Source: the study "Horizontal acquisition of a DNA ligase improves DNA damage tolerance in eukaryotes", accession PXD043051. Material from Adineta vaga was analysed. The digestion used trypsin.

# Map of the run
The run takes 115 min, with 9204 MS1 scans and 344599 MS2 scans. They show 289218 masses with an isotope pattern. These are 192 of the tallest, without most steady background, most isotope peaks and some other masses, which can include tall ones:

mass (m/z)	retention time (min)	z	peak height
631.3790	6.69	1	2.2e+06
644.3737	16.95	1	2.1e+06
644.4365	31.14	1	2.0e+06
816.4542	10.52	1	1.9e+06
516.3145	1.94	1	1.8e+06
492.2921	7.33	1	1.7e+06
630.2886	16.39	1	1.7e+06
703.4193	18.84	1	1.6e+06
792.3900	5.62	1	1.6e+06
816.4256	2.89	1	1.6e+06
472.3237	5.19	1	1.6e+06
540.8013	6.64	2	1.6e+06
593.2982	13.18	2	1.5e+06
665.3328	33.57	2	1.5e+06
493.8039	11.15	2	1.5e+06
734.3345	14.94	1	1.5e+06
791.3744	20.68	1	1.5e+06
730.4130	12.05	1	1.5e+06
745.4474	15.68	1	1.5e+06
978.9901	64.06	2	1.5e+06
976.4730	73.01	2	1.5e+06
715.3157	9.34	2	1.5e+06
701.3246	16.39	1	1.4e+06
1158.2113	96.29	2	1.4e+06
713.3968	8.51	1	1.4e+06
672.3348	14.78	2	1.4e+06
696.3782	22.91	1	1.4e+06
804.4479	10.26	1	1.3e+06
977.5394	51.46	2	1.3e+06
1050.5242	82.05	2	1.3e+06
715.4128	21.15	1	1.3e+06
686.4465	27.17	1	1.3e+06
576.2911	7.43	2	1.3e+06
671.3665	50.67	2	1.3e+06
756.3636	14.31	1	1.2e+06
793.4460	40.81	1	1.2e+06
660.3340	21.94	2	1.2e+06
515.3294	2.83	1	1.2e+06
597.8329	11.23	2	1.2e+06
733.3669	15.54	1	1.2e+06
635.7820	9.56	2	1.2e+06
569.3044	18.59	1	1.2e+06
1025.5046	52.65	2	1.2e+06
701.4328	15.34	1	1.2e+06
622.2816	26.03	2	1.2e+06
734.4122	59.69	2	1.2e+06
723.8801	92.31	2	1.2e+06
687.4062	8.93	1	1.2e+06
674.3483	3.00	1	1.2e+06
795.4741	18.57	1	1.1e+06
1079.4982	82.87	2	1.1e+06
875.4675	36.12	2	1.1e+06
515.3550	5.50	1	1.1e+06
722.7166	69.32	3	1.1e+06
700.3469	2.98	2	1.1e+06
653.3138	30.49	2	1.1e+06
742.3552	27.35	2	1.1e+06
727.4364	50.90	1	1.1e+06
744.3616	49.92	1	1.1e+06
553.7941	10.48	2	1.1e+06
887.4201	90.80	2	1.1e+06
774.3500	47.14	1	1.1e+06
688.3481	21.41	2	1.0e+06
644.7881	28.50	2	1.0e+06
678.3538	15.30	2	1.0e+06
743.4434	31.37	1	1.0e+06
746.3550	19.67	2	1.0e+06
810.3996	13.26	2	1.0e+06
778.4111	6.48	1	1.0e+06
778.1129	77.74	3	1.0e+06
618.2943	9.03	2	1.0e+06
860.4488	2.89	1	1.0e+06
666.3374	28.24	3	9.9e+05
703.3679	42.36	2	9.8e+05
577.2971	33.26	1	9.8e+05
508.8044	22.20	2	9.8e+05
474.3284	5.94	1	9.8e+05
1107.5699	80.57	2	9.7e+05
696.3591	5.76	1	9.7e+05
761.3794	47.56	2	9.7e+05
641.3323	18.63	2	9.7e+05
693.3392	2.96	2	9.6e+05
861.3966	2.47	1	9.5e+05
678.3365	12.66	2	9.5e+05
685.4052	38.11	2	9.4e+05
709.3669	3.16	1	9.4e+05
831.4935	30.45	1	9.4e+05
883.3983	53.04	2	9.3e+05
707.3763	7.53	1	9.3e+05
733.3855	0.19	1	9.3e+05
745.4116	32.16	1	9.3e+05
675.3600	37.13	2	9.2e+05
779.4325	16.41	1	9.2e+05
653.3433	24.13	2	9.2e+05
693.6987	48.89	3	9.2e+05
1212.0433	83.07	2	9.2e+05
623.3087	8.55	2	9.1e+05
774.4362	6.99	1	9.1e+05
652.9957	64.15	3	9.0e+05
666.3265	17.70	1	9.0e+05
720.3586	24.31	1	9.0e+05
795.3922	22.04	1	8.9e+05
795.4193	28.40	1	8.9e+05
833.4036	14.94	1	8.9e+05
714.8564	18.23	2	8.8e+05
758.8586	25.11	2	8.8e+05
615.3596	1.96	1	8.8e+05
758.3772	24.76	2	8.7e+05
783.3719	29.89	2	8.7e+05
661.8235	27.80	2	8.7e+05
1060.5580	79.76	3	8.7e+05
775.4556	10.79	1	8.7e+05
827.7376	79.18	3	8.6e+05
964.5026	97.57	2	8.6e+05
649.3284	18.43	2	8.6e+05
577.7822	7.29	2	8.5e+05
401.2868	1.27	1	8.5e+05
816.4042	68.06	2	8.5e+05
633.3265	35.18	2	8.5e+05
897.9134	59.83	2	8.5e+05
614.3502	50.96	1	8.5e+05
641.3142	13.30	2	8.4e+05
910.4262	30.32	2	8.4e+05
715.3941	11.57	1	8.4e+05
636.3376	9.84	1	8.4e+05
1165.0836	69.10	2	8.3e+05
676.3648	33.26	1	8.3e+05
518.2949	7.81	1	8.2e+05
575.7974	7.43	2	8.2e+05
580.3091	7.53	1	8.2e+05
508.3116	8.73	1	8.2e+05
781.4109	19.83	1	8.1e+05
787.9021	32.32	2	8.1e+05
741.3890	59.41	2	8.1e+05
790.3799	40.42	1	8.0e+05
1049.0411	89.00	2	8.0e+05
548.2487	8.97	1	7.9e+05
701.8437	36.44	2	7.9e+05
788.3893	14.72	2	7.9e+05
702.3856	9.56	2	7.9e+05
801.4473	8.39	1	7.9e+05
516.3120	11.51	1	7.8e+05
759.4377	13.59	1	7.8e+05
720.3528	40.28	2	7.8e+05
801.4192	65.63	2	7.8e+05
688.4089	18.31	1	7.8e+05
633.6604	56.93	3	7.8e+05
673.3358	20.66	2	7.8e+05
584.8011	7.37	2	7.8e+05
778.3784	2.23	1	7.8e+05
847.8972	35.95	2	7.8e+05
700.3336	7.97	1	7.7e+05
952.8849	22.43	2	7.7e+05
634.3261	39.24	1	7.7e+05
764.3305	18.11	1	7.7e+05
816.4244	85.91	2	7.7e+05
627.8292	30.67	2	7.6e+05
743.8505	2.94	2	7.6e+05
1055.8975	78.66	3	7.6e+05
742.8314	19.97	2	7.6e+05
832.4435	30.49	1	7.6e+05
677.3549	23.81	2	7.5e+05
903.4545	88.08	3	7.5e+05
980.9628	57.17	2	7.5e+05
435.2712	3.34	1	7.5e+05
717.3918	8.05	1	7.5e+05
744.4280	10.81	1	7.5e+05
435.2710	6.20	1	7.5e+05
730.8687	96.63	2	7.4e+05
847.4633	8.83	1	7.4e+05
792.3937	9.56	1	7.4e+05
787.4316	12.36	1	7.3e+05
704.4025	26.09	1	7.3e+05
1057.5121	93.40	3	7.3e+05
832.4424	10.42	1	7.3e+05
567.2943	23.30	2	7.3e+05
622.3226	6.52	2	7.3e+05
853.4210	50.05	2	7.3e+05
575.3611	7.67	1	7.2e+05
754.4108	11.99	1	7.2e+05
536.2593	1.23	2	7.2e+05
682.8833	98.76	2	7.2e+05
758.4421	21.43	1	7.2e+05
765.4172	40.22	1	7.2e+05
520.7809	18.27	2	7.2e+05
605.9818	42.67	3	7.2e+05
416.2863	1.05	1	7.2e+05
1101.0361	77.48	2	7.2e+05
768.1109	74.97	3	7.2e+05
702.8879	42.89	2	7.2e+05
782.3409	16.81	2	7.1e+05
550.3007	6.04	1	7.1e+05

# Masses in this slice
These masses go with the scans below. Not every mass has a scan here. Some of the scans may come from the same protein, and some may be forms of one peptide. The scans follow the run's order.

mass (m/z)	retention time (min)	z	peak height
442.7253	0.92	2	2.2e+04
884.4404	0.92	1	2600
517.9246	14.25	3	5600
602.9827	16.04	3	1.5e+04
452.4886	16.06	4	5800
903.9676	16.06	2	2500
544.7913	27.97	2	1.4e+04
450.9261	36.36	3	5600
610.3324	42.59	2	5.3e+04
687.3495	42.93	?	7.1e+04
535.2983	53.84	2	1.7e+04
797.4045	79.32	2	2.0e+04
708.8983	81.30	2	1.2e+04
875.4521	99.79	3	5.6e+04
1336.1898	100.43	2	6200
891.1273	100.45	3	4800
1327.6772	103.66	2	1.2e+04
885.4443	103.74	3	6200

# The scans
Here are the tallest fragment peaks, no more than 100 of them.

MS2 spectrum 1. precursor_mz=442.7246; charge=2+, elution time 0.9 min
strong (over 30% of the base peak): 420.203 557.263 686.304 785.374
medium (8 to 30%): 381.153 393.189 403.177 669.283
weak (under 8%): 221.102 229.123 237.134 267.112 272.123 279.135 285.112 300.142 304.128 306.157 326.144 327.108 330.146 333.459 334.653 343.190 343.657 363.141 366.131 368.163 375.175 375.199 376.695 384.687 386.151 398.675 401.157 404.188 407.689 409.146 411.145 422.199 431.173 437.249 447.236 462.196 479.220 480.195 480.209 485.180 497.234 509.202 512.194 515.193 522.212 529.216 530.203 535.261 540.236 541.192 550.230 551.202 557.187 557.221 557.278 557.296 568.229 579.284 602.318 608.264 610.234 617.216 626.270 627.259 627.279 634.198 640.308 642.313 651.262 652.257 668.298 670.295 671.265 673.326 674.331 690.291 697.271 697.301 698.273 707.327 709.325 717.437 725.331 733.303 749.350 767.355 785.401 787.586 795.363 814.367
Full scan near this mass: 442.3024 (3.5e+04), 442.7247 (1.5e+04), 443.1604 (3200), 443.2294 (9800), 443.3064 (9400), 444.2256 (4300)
Candidate sequences:
- VVEHNMR (high)
Source protein: PCI domain-containing protein (EDS130_LOCUS29109, A0A815BVX2, Adineta ricciae)
Interpreted peaks:
267.112 → internal EH
279.135 → y4^2+
306.157 → y2
334.653 → y5-18^2+
343.657 → y5^2+
363.141 → internal EHN-18
381.153 → internal EHN
393.189 → y6^2+
403.177 → y3-17
420.203 → y3
447.236 → b4-18
512.194 → internal EHNM
540.236 → y4-17
557.263 → y4
579.284 → b5
668.298 → y5-18
669.283 → y5-17
686.304 → y5
785.374 → y6

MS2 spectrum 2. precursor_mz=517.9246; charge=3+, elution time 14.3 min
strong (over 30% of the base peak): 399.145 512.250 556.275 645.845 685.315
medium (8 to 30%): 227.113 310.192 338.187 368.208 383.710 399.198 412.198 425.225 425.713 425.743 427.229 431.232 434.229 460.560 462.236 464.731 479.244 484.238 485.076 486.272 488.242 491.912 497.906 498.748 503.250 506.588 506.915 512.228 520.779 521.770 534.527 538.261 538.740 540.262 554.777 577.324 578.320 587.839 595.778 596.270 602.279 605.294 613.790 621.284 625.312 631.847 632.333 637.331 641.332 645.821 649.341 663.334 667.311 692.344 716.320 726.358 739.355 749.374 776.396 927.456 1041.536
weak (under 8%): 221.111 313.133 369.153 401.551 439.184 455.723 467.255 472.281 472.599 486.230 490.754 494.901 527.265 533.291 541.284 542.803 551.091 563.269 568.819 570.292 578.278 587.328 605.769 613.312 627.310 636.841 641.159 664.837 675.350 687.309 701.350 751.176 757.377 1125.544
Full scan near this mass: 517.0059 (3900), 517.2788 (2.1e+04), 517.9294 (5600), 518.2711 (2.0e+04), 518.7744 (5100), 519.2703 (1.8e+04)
Candidate sequences:
- TC(cam)HLINKEETVHA (high)
Source protein: PCI domain-containing protein (EDS130_LOCUS29109, A0A815BVX2, Adineta ricciae)
Interpreted peaks:
227.113 → y2
399.145 → b3
425.225 → b7-18^2+
425.713 → b7-17^2+
427.229 → y4
434.229 → b7^2+
455.723 → y8-17^2+
484.238 → a4
498.748 → b8^2+
512.228 → b4
512.250 → p-17^3+
520.779 → y9^2+
538.261 → y5-18
556.275 → y5
563.269 → b9^2+
577.324 → y10^2+
613.790 → b10^2+
625.312 → b5
636.841 → y11-18^2+
637.331 → y11-17^2+
645.845 → y11^2+
663.334 → b11^2+
667.311 → y6-18
685.315 → y6
739.355 → b6
927.456 → y8
1125.544 → b9

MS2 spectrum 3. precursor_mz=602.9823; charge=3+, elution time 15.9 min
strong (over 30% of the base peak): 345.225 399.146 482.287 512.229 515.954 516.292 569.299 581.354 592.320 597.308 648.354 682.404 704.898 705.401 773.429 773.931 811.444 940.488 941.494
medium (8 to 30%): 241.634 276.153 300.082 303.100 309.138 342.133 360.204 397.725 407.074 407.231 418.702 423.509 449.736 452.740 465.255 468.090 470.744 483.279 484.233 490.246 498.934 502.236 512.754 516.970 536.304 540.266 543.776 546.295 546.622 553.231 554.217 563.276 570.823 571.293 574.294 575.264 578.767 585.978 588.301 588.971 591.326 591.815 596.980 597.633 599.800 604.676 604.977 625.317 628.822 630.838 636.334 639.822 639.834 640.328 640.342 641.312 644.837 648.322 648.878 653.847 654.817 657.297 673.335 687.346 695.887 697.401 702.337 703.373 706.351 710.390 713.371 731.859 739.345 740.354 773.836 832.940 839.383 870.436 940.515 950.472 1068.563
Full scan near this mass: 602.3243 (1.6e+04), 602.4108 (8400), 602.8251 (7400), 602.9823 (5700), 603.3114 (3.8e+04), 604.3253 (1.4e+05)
Against scan 2, this peptide measures about 255.17 Da heavier. The peaks in common include that scan's b3, b4, b5, b6 and b9^2+. Moved by the same mass, divided by the ion's charge: that scan's y2 to 482.287 (y4 here), y4 to 682.404 (y6 here), y5 to 811.444 (y7 here), y6 to 940.488 (y8 here), y9^2+ to 648.354 (y11^2+ here).
Candidate sequences:
- TC(cam)HLINKEETVHAVR (high)
Source protein: PCI domain-containing protein (EDS130_LOCUS29109, A0A815BVX2, Adineta ricciae)
Interpreted peaks:
345.225 → y3
399.146 → b3
465.255 → y4-17
470.744 → y8^2+
482.287 → y4
484.233 → a4
490.246 → b8-17^2+
512.229 → b4
515.954 → y13^3+
516.292 → y13^3+ isotope
563.276 → b9^2+
569.299 → y14^3+
581.354 → y5
591.815 → y10^2+
592.320 → y10^2+ isotope
596.980 → p-18^3+
597.308 → p-17^3+
625.317 → b5
639.834 → y11-17^2+
648.354 → y11^2+
654.817 → b11-17^2+
682.404 → y6
695.887 → y12-18^2+
704.898 → y12^2+
705.401 → y12^2+ isotope
731.859 → b12^2+
739.345 → b6
773.429 → y13^2+
811.444 → y7
940.488 → y8
941.494 → y8 isotope
1068.563 → y9

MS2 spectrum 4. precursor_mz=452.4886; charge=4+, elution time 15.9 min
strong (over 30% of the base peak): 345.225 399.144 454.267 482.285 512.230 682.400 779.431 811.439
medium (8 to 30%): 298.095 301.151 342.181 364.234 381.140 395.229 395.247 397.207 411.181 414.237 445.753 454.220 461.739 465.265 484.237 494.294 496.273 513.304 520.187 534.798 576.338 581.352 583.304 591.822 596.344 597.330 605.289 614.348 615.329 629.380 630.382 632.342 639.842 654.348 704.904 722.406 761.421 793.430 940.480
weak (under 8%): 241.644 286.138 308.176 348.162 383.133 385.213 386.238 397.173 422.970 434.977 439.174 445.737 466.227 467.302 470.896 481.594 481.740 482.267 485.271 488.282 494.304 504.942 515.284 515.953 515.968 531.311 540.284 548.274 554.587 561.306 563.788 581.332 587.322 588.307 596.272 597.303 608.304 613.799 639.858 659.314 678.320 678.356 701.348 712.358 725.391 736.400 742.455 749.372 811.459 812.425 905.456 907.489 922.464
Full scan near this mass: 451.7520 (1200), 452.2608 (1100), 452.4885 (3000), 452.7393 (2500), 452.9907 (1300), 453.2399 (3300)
The same neutral mass as scan 3, in a different charge state and at about the same time. Shared peaks include scan 3's y4, y5, y6, y7, y8, y10^2+, y12^2+ and y13^3+.
Candidate sequences:
- TC(cam)HLINKEETVHAVR (high)
Source protein: PCI domain-containing protein (EDS130_LOCUS29109, A0A815BVX2, Adineta ricciae)
Interpreted peaks:
241.644 → y4^2+
345.225 → y3
364.234 → internal HLI
381.140 → b3-18
399.144 → b3
411.181 → internal C(cam)HL
461.739 → y8-18^2+
465.265 → y4-17
482.285 → y4
484.237 → a4
485.271 → internal INKE
512.230 → b4
515.953 → y13^3+
534.798 → y9^2+
581.352 → y5
583.304 → y10-17^2+
591.822 → y10^2+
605.289 → b10-17^2+
613.799 → b10^2+
639.842 → y11-17^2+
682.400 → y6
704.904 → y12^2+
793.430 → y7-18
811.439 → y7
922.464 → y8-18
940.480 → y8

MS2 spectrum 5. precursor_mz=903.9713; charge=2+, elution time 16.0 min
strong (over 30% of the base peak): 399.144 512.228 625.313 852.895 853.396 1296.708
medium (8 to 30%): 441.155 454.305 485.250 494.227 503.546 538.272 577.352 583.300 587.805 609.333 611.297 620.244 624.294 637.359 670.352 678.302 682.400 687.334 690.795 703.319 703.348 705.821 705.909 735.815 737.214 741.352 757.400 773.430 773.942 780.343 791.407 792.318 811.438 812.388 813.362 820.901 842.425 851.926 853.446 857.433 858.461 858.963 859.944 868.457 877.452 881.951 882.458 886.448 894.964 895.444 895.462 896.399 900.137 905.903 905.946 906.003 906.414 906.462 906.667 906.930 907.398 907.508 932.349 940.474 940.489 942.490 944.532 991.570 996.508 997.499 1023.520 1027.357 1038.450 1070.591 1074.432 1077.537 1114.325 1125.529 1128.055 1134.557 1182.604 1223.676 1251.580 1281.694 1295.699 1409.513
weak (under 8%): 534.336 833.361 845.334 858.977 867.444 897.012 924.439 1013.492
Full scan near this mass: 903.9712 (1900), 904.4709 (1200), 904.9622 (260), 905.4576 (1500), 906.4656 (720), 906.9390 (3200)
The same neutral mass as scan 4, in a different charge state and at about the same time. Shared peaks include scan 4's b3, b4, y6, y7 and y8.
Candidate sequences:
- TC(cam)HLINKEETVHAVR (high)
Source protein: PCI domain-containing protein (EDS130_LOCUS29109, A0A815BVX2, Adineta ricciae)
Interpreted peaks:
399.144 → b3
494.227 → b4-18
512.228 → b4
583.300 → y10-17^2+
625.313 → b5
682.400 → y6
773.430 → y13^2+
811.438 → y7
853.446 → y14^2+
867.444 → b7
894.964 → p-18^2+
895.462 → p-17^2+
940.489 → y8
996.508 → b8
1125.529 → b9
1182.604 → y10
1295.699 → y11

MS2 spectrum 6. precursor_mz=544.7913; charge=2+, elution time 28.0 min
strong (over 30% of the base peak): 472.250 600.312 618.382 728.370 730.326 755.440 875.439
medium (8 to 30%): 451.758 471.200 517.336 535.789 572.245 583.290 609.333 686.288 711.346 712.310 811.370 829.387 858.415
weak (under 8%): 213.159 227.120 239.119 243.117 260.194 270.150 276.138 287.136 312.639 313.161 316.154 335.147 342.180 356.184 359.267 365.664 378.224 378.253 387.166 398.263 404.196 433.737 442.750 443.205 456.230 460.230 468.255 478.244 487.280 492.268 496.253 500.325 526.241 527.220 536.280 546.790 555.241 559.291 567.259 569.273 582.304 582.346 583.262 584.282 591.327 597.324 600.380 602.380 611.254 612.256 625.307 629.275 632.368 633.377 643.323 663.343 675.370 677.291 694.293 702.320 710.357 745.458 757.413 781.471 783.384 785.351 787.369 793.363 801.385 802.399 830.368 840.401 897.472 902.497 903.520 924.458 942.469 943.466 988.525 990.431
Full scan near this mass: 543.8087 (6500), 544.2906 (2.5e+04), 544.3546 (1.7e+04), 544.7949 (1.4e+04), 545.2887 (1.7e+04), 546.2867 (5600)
Candidate sequences:
- DAFHTGTVLK (high)
Source protein: Uncharacterized protein (OKA104_LOCUS3175, A0A814UZG0, Adineta steineri)
Interpreted peaks:
260.194 → y2
359.267 → y3
365.664 → b7^2+
378.224 → y7^2+
442.750 → y8-18^2+
443.205 → a4
451.758 → y8^2+
471.200 → b4
487.280 → y9^2+
517.336 → y5
535.789 → p-18^2+
536.280 → p-17^2+
572.245 → b5
600.380 → y6-18
611.254 → b6-18
618.382 → y6
629.275 → b6
702.320 → a7
712.310 → b7-18
730.326 → b7
755.440 → y7
811.370 → b8-18
829.387 → b8
902.497 → y8
924.458 → b9-18
942.469 → b9
943.466 → b9 isotope
Likely also present: VIFQQPAER/2 at m/z 544.30, with b2 213.159, y4 472.250, y5 600.312, y6 728.370, y7 875.439, y8 988.525

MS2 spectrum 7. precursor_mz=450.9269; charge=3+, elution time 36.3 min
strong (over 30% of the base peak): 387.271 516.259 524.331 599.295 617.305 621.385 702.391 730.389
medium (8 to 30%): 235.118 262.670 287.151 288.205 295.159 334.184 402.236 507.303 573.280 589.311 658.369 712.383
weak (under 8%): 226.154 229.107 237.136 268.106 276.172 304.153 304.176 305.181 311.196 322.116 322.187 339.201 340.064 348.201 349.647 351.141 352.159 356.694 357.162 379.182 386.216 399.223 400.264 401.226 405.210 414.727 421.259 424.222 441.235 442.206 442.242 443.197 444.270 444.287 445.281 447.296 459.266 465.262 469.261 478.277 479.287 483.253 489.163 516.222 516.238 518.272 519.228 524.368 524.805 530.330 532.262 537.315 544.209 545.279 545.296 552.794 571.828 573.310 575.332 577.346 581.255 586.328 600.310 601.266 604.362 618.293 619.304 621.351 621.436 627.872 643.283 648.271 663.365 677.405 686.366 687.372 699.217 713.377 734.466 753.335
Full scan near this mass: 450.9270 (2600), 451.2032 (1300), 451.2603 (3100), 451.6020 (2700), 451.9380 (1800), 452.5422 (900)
Candidate sequences:
- FRPDTLPHVIR (high)
Source protein: Uncharacterized protein (OKA104_LOCUS3175, A0A814UZG0, Adineta steineri)
Interpreted peaks:
235.118 → internal PH
237.136 → internal HV
262.670 → y4^2+
287.151 → b2-17
288.205 → y2
304.176 → b2
311.196 → y5^2+
348.201 → internal LPH
356.694 → b6-18^2+
387.271 → y3
401.226 → b3
507.303 → y4-17
516.259 → b4
524.331 → y4
589.311 → a5
599.295 → b5-18
604.362 → y5-17
617.305 → b5
621.385 → y5
702.391 → a6
712.383 → b6-18
730.389 → b6
734.466 → y6

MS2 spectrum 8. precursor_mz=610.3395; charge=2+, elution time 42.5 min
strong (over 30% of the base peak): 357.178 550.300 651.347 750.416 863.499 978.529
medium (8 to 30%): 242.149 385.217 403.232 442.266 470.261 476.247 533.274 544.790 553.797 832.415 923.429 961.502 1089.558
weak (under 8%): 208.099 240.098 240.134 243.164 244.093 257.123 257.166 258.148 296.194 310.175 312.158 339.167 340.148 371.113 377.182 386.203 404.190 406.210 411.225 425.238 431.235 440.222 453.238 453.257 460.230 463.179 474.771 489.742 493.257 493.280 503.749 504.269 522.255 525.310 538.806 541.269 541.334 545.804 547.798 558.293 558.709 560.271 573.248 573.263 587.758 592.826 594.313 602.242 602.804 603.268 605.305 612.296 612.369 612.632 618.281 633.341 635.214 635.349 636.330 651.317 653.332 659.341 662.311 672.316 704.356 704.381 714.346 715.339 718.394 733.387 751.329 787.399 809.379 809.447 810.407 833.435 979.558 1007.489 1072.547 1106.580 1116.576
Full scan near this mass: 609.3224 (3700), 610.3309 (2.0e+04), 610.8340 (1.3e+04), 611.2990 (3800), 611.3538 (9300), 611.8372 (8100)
Candidate sequences:
- LQDIVTFQQK (high)
Source protein: PCI domain-containing protein (EDS130_LOCUS29109, A0A815BVX2, Adineta ricciae)
Interpreted peaks:
242.149 → b2
244.093 → internal QD
257.123 → internal QQ
258.148 → y2-17
339.167 → b3-18
340.148 → b3-17
357.178 → b3
377.182 → internal TFQ
385.217 → y3-18
386.203 → y3-17
403.232 → y3
442.266 → a4
453.238 → b4-17
470.261 → b4
533.274 → y4-17
544.790 → y9-18^2+
550.300 → y4
553.797 → y9^2+
633.341 → y5-18
651.347 → y5
733.387 → y6-17
750.416 → y6
863.499 → y7
961.502 → y8-17
978.529 → y8
1089.558 → y9-17
1106.580 → y9

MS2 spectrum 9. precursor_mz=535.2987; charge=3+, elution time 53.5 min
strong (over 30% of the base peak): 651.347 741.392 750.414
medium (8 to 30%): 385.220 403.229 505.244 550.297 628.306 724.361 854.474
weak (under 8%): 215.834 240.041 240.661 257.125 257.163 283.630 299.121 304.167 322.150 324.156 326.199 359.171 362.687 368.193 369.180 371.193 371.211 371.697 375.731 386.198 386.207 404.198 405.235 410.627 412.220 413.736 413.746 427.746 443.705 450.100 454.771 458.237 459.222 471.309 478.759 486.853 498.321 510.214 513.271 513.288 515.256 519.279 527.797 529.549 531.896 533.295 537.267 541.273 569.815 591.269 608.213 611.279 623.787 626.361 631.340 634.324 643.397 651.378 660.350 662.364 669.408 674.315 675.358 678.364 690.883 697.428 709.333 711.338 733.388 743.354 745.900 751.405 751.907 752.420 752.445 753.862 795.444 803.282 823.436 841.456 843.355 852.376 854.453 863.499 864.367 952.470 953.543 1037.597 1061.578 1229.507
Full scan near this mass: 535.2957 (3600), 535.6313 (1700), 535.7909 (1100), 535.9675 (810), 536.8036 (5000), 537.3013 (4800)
Relative to scan 8, this peptide measures about 384.21 Da heavier. Shared peaks include that scan's y3, y4, y5, y6 and y7. Moved by the same mass, divided by the ion's charge: scan 8's b2 to 626.361 (b5 here), b3 to 741.392 (b6 here), b4 to 854.474 (b7 here), y9^2+ to 745.900 (y12^2+ here).
Candidate sequences:
- IDRLQDIVTFQQK (high)
Source protein: PCI domain-containing protein (EDS130_LOCUS29109, A0A815BVX2, Adineta ricciae)
Interpreted peaks:
257.125 → internal QQ
257.163 → y2-18
362.687 → b6-17^2+
368.193 → b3-17
385.220 → b3
386.207 → y3-17
403.229 → y3
427.746 → b7^2+
505.244 → internal TFQQ
519.279 → b9-17^2+
527.797 → b9^2+
550.297 → y4
626.361 → b5
634.324 → y5-17
651.347 → y5
724.361 → b6-17
733.388 → y6-17
741.392 → b6
745.900 → y12^2+
750.414 → y6
854.474 → b7
863.499 → y7
953.543 → b8

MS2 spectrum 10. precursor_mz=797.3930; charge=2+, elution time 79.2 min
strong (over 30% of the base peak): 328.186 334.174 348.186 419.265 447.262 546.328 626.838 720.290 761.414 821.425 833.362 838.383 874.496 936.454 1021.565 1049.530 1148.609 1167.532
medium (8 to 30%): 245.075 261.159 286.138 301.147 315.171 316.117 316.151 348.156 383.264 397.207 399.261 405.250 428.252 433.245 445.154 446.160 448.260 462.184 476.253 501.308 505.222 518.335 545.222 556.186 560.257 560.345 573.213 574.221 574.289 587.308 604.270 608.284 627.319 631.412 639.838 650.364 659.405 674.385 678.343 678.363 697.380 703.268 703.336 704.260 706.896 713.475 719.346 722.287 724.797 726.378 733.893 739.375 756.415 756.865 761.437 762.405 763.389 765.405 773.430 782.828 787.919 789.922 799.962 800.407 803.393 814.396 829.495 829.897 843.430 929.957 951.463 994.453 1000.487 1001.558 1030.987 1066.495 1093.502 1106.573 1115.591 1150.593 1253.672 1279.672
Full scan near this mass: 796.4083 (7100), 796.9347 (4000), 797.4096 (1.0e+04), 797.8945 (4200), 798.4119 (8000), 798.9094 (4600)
Candidate sequences:
- DEAEQFLSNLVSNK (high)
Source protein: PCI domain-containing protein (EDS130_LOCUS29109, A0A815BVX2, Adineta ricciae)
Interpreted peaks:
245.075 → b2
261.159 → y2
316.117 → b3
348.186 → y3
428.252 → internal LSNL
445.154 → b4
447.262 → y4
476.253 → internal QFLS
545.222 → a5
556.186 → b5-17
560.345 → y5
573.213 → b5
639.838 → y11^2+
674.385 → y6
703.268 → b6-17
720.290 → b6
761.414 → y7
833.362 → b7
874.496 → y8
1021.565 → y9
Likely also present: YGIIVIDGNGSLFAR/2 at m/z 797.93, with b3 334.174, b5 546.328, y6 650.364, y8 821.425, y9 936.454, y10 1049.530, y11 1148.609

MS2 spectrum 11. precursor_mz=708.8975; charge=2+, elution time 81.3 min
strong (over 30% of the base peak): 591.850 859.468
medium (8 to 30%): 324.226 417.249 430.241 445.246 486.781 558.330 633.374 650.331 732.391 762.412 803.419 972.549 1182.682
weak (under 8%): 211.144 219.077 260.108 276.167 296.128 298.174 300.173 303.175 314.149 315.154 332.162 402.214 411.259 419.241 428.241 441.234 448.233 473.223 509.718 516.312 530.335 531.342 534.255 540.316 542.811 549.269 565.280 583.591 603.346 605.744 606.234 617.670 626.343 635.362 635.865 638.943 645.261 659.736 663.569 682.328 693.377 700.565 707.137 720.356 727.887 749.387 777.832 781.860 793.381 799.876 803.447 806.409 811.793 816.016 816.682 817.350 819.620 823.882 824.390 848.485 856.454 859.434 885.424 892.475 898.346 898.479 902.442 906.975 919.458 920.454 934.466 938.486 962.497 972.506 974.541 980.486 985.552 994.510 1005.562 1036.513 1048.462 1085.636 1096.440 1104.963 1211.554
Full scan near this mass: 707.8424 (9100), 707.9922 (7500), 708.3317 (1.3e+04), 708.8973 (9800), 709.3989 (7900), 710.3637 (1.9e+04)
Candidate sequences:
- FSPILPETLPFR (high)
Source protein: Uncharacterized protein (OKA104_LOCUS3175, A0A814UZG0, Adineta steineri)
Interpreted peaks:
211.144 → internal PI
314.149 → b3-18
324.226 → internal PIL
332.162 → b3
402.214 → y3-17
411.259 → internal SPIL
417.249 → a4
419.241 → y3
430.241 → y7^2+
441.234 → internal LPET
445.246 → b4
486.781 → y8^2+
530.335 → a5
540.316 → b5-18
558.330 → b5
591.850 → y10^2+
633.374 → y5
635.362 → y11^2+
762.412 → y6
859.468 → y7
972.549 → y8
1085.636 → y9
1182.682 → y10

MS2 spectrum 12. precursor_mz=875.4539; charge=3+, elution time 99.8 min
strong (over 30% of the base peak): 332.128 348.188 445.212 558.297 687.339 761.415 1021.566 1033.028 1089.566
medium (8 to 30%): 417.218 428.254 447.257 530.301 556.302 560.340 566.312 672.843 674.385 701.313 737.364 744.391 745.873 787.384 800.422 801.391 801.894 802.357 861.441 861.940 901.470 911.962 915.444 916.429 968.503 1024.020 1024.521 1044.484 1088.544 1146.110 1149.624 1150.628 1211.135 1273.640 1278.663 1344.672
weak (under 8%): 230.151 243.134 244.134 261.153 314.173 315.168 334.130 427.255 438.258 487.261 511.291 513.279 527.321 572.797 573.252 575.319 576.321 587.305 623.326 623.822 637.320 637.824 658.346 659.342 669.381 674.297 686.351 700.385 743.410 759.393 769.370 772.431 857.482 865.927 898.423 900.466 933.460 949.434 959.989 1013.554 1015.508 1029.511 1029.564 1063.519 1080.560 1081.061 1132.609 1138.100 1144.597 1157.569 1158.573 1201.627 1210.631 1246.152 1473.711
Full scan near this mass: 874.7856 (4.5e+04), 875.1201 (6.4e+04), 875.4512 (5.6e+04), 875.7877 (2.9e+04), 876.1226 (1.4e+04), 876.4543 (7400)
Against scan 10, the neutral mass is about 1030.57 Da heavier. The peaks in common include scan 10's y2, y3, y4, y5, y6, y7 and y9.
Candidate sequences:
- M(ox)AELLDLTKDEAEQFLSNLVSNK (fairly high)
Source protein: PCI domain-containing protein (EDS130_LOCUS29109, A0A815BVX2, Adineta ricciae)
Interpreted peaks:
261.153 → y2
314.173 → internal AEL
315.168 → internal LSN
348.188 → y3
427.255 → internal AELL
447.257 → y4
511.291 → y9^2+
560.340 → y5
566.312 → y10-18^2+
575.319 → y10^2+
674.385 → y6
743.410 → y7-18
744.391 → y7-17
761.415 → y7
857.482 → y8-17
861.441 → y15^2+
861.940 → y15^2+ isotope
911.962 → y16^2+
959.989 → y17-17^2+
968.503 → y17^2+
1021.566 → y9
1132.609 → y10-17
1149.624 → y10
1150.628 → y10 isotope
1278.663 → y11

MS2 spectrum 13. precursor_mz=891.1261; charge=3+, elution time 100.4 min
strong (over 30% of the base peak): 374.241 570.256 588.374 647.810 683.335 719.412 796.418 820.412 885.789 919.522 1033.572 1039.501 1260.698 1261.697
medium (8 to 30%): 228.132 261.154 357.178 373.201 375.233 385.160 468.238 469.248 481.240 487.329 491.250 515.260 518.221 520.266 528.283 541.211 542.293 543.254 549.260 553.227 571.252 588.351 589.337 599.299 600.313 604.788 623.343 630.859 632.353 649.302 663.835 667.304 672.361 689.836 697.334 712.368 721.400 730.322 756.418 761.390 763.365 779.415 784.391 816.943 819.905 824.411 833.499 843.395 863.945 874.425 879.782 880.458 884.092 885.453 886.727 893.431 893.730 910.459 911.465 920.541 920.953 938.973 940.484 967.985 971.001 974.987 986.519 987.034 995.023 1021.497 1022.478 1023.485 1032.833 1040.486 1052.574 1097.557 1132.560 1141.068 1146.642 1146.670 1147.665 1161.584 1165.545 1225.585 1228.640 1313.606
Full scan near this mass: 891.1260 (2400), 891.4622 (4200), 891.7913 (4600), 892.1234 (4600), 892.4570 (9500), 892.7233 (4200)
Candidate sequences:
- QSPQEILNEWSVNLNSLMTIINK (high)
Source protein: PCI domain-containing protein (EDS130_LOCUS29109, A0A815BVX2, Adineta ricciae)
Interpreted peaks:
228.132 → internal LN
261.154 → y2
357.178 → internal LNE
374.241 → y3
487.329 → y4
543.254 → internal LNEW
553.227 → b5-17
570.256 → b5
588.374 → y5
630.859 → y11^2+
683.335 → b6
719.412 → y6
796.418 → b7
816.943 → y14^2+
885.453 → p-17^3+
885.789 → p-17^3+ isotope
893.431 → b8-17
910.459 → b8
911.465 → b8 isotope
919.522 → y8
986.519 → y17-17^2+
995.023 → y17^2+
1021.497 → b9-18
1022.478 → b9-17
1023.485 → b9-17 isotope
1033.572 → y9
1039.501 → b9
1146.642 → y10
1225.585 → b10
1228.640 → y21^2+
1260.698 → y11
1261.697 → y11 isotope

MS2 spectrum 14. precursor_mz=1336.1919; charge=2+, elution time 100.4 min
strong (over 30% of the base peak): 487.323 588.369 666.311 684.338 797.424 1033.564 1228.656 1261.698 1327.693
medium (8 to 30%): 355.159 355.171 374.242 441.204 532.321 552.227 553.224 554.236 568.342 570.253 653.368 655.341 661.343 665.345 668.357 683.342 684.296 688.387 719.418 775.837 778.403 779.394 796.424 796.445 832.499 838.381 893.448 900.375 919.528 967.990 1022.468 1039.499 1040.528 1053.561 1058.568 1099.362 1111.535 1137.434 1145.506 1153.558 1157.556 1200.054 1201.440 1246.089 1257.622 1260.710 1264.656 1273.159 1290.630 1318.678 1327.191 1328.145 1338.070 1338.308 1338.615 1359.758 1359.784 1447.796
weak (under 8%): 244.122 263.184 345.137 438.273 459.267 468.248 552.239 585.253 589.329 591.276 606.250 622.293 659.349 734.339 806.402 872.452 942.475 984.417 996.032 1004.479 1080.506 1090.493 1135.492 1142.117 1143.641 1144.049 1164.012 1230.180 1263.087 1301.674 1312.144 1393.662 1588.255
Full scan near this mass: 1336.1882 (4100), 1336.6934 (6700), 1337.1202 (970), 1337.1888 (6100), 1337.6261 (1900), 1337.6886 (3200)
The same neutral mass as scan 13, at another charge and at about the same time. Recurring here: that scan's y3, y4, y5, y6, y8, y9, y11 and y21^2+.
Candidate sequences:
- QSPQEILNEWSVNLNSLMTIINK (high)
Source protein: PCI domain-containing protein (EDS130_LOCUS29109, A0A815BVX2, Adineta ricciae)
Interpreted peaks:
374.242 → y3
441.204 → b4
459.267 → internal LMTI
468.248 → internal PQEI
487.323 → y4
552.239 → b5-18
553.224 → b5-17
570.253 → b5
588.369 → y5
655.341 → a6
666.311 → b6-17
683.342 → b6
719.418 → y6
778.403 → b7-18
779.394 → b7-17
796.424 → b7
832.499 → y7
872.452 → y15-18^2+
893.448 → b8-17
919.528 → y8
1022.468 → b9-17
1033.564 → y9
1039.499 → b9
1228.656 → y21^2+
1260.710 → y11
1327.191 → p-18^2+
1327.693 → p-17^2+
1359.758 → y12
1393.662 → b12-18

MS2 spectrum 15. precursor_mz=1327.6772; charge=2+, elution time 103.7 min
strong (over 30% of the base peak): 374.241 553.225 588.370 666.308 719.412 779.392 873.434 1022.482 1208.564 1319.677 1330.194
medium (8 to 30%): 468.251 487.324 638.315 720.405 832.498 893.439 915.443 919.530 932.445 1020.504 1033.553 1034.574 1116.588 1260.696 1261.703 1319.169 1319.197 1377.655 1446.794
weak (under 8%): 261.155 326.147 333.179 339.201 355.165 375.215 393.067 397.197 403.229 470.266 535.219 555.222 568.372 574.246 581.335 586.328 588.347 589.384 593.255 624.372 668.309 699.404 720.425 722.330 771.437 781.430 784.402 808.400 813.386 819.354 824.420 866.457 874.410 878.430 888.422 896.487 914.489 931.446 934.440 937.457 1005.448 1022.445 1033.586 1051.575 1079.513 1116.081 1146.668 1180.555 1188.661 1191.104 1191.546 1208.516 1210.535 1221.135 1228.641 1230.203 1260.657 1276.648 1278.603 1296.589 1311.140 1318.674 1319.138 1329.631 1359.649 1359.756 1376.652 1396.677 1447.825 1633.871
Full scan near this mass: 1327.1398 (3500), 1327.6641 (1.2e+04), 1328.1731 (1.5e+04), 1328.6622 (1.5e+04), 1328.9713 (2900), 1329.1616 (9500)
Compared with scan 13, this peptide measures about 17.02 Da lighter. Recurring here: that scan's y4, y5, y6, y8, y9, y10, y11 and y21^2+. Shifted by that mass: scan 13's b6 to 666.308, b7 to 779.392, b8 to 893.439, b9 to 1022.482, b10 to 1208.564.
Candidate sequences:
- (pyro)-QSPQEILNEWSVNLNSLMTIINK (high)
Source protein: PCI domain-containing protein (EDS130_LOCUS29109, A0A815BVX2, Adineta ricciae)
Interpreted peaks:
261.155 → y2
374.241 → y3
487.324 → y4
535.219 → b5-18
553.225 → b5
588.370 → y5
638.315 → a6
666.308 → b6
719.412 → y6
779.392 → b7
832.498 → y7
893.439 → b8
919.530 → y8
1005.448 → b9-17
1022.482 → b9
1033.586 → y9
1051.575 → y18^2+
1116.081 → y19^2+
1116.588 → y19^2+ isotope
1146.668 → y10
1180.555 → a10
1191.546 → b10-17
1208.564 → b10
1228.641 → y21^2+
1260.696 → y11
1261.703 → y11 isotope
1318.674 → p-18^2+
1319.169 → p-17^2+
1359.756 → y12
1376.652 → b12-18
1377.655 → b12-17
1446.794 → y13

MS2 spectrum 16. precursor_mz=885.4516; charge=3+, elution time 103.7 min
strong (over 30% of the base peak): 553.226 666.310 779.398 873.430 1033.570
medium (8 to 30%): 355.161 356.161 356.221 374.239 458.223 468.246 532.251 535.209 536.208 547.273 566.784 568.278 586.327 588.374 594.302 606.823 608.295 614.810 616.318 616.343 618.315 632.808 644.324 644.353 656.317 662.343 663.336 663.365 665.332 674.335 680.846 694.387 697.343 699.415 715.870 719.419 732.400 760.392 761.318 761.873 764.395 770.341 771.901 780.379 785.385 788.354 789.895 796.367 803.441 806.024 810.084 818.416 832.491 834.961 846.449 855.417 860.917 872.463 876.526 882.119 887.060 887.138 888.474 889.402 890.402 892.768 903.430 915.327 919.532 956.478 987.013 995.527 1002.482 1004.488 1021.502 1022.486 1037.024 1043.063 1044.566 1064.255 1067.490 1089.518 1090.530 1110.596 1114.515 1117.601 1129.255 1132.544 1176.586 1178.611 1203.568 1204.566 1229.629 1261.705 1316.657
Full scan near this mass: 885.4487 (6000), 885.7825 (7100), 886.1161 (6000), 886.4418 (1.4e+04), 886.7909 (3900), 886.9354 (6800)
The same neutral mass as scan 15, in a different charge state and at about the same time. Recurring here: that scan's b7, b9, y3, y5, y6, y7, y8 and y9.
Candidate sequences:
- (pyro)-QSPQEILNEWSVNLNSLMTIINK (fairly high)
Source protein: PCI domain-containing protein (EDS130_LOCUS29109, A0A815BVX2, Adineta ricciae)
Interpreted peaks:
355.161 → internal PQE
356.221 → internal EIL
374.239 → y3
468.246 → internal PQEI
535.209 → b5-18
536.208 → b5-17
553.226 → b5
588.374 → y5
666.310 → b6
719.419 → y6
779.398 → b7
832.491 → y7
872.463 → y15-18^2+
919.532 → y8
1004.488 → b9-18
1022.486 → b9
1033.570 → y9
1043.063 → y18-17^2+

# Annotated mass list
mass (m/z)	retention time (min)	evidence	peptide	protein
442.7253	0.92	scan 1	VVEHNMR	PCI domain-containing protein (A0A815BVX2)
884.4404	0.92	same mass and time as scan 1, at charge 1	VVEHNMR	PCI domain-containing protein (A0A815BVX2)
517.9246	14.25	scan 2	TC(cam)HLINKEETVHA	PCI domain-containing protein (A0A815BVX2)
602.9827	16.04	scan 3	TC(cam)HLINKEETVHAVR	PCI domain-containing protein (A0A815BVX2)
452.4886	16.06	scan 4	TC(cam)HLINKEETVHAVR	PCI domain-containing protein (A0A815BVX2)
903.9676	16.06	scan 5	TC(cam)HLINKEETVHAVR	PCI domain-containing protein (A0A815BVX2)
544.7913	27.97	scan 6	DAFHTGTVLK	Uncharacterized protein (A0A814UZG0)
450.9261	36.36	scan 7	FRPDTLPHVIR	Uncharacterized protein (A0A814UZG0)
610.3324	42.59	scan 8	LQDIVTFQQK	PCI domain-containing protein (A0A815BVX2)
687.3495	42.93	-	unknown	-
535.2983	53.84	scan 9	IDRLQDIVTFQQK	PCI domain-containing protein (A0A815BVX2)
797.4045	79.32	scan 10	DEAEQFLSNLVSNK	PCI domain-containing protein (A0A815BVX2)
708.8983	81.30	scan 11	FSPILPETLPFR	Uncharacterized protein (A0A814UZG0)
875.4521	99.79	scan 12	M(ox)AELLDLTKDEAEQFLSNLVSNK	PCI domain-containing protein (A0A815BVX2)
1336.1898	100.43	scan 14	QSPQEILNEWSVNLNSLMTIINK	PCI domain-containing protein (A0A815BVX2)
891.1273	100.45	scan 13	QSPQEILNEWSVNLNSLMTIINK	PCI domain-containing protein (A0A815BVX2)
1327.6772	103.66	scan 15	(pyro)-QSPQEILNEWSVNLNSLMTIINK	PCI domain-containing protein (A0A815BVX2)
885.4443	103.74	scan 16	(pyro)-QSPQEILNEWSVNLNSLMTIINK	PCI domain-containing protein (A0A815BVX2)

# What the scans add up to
- Scans 1, 2, 3, 4, 5, 8, 9, 10, 12, 13, 14, 15 and 16: 8 peptides of PCI domain-containing protein (EDS130_LOCUS29109, A0A815BVX2, Adineta ricciae). These scans cover residues 353-359, 373-395 and 401-451 of its 452 residues.
- Scans 6, 7 and 11: 3 peptides of Uncharacterized protein (OKA104_LOCUS3175, A0A814UZG0, Adineta steineri). These scans cover residues 257-268, 287-296 and 451-461 of its 493 residues.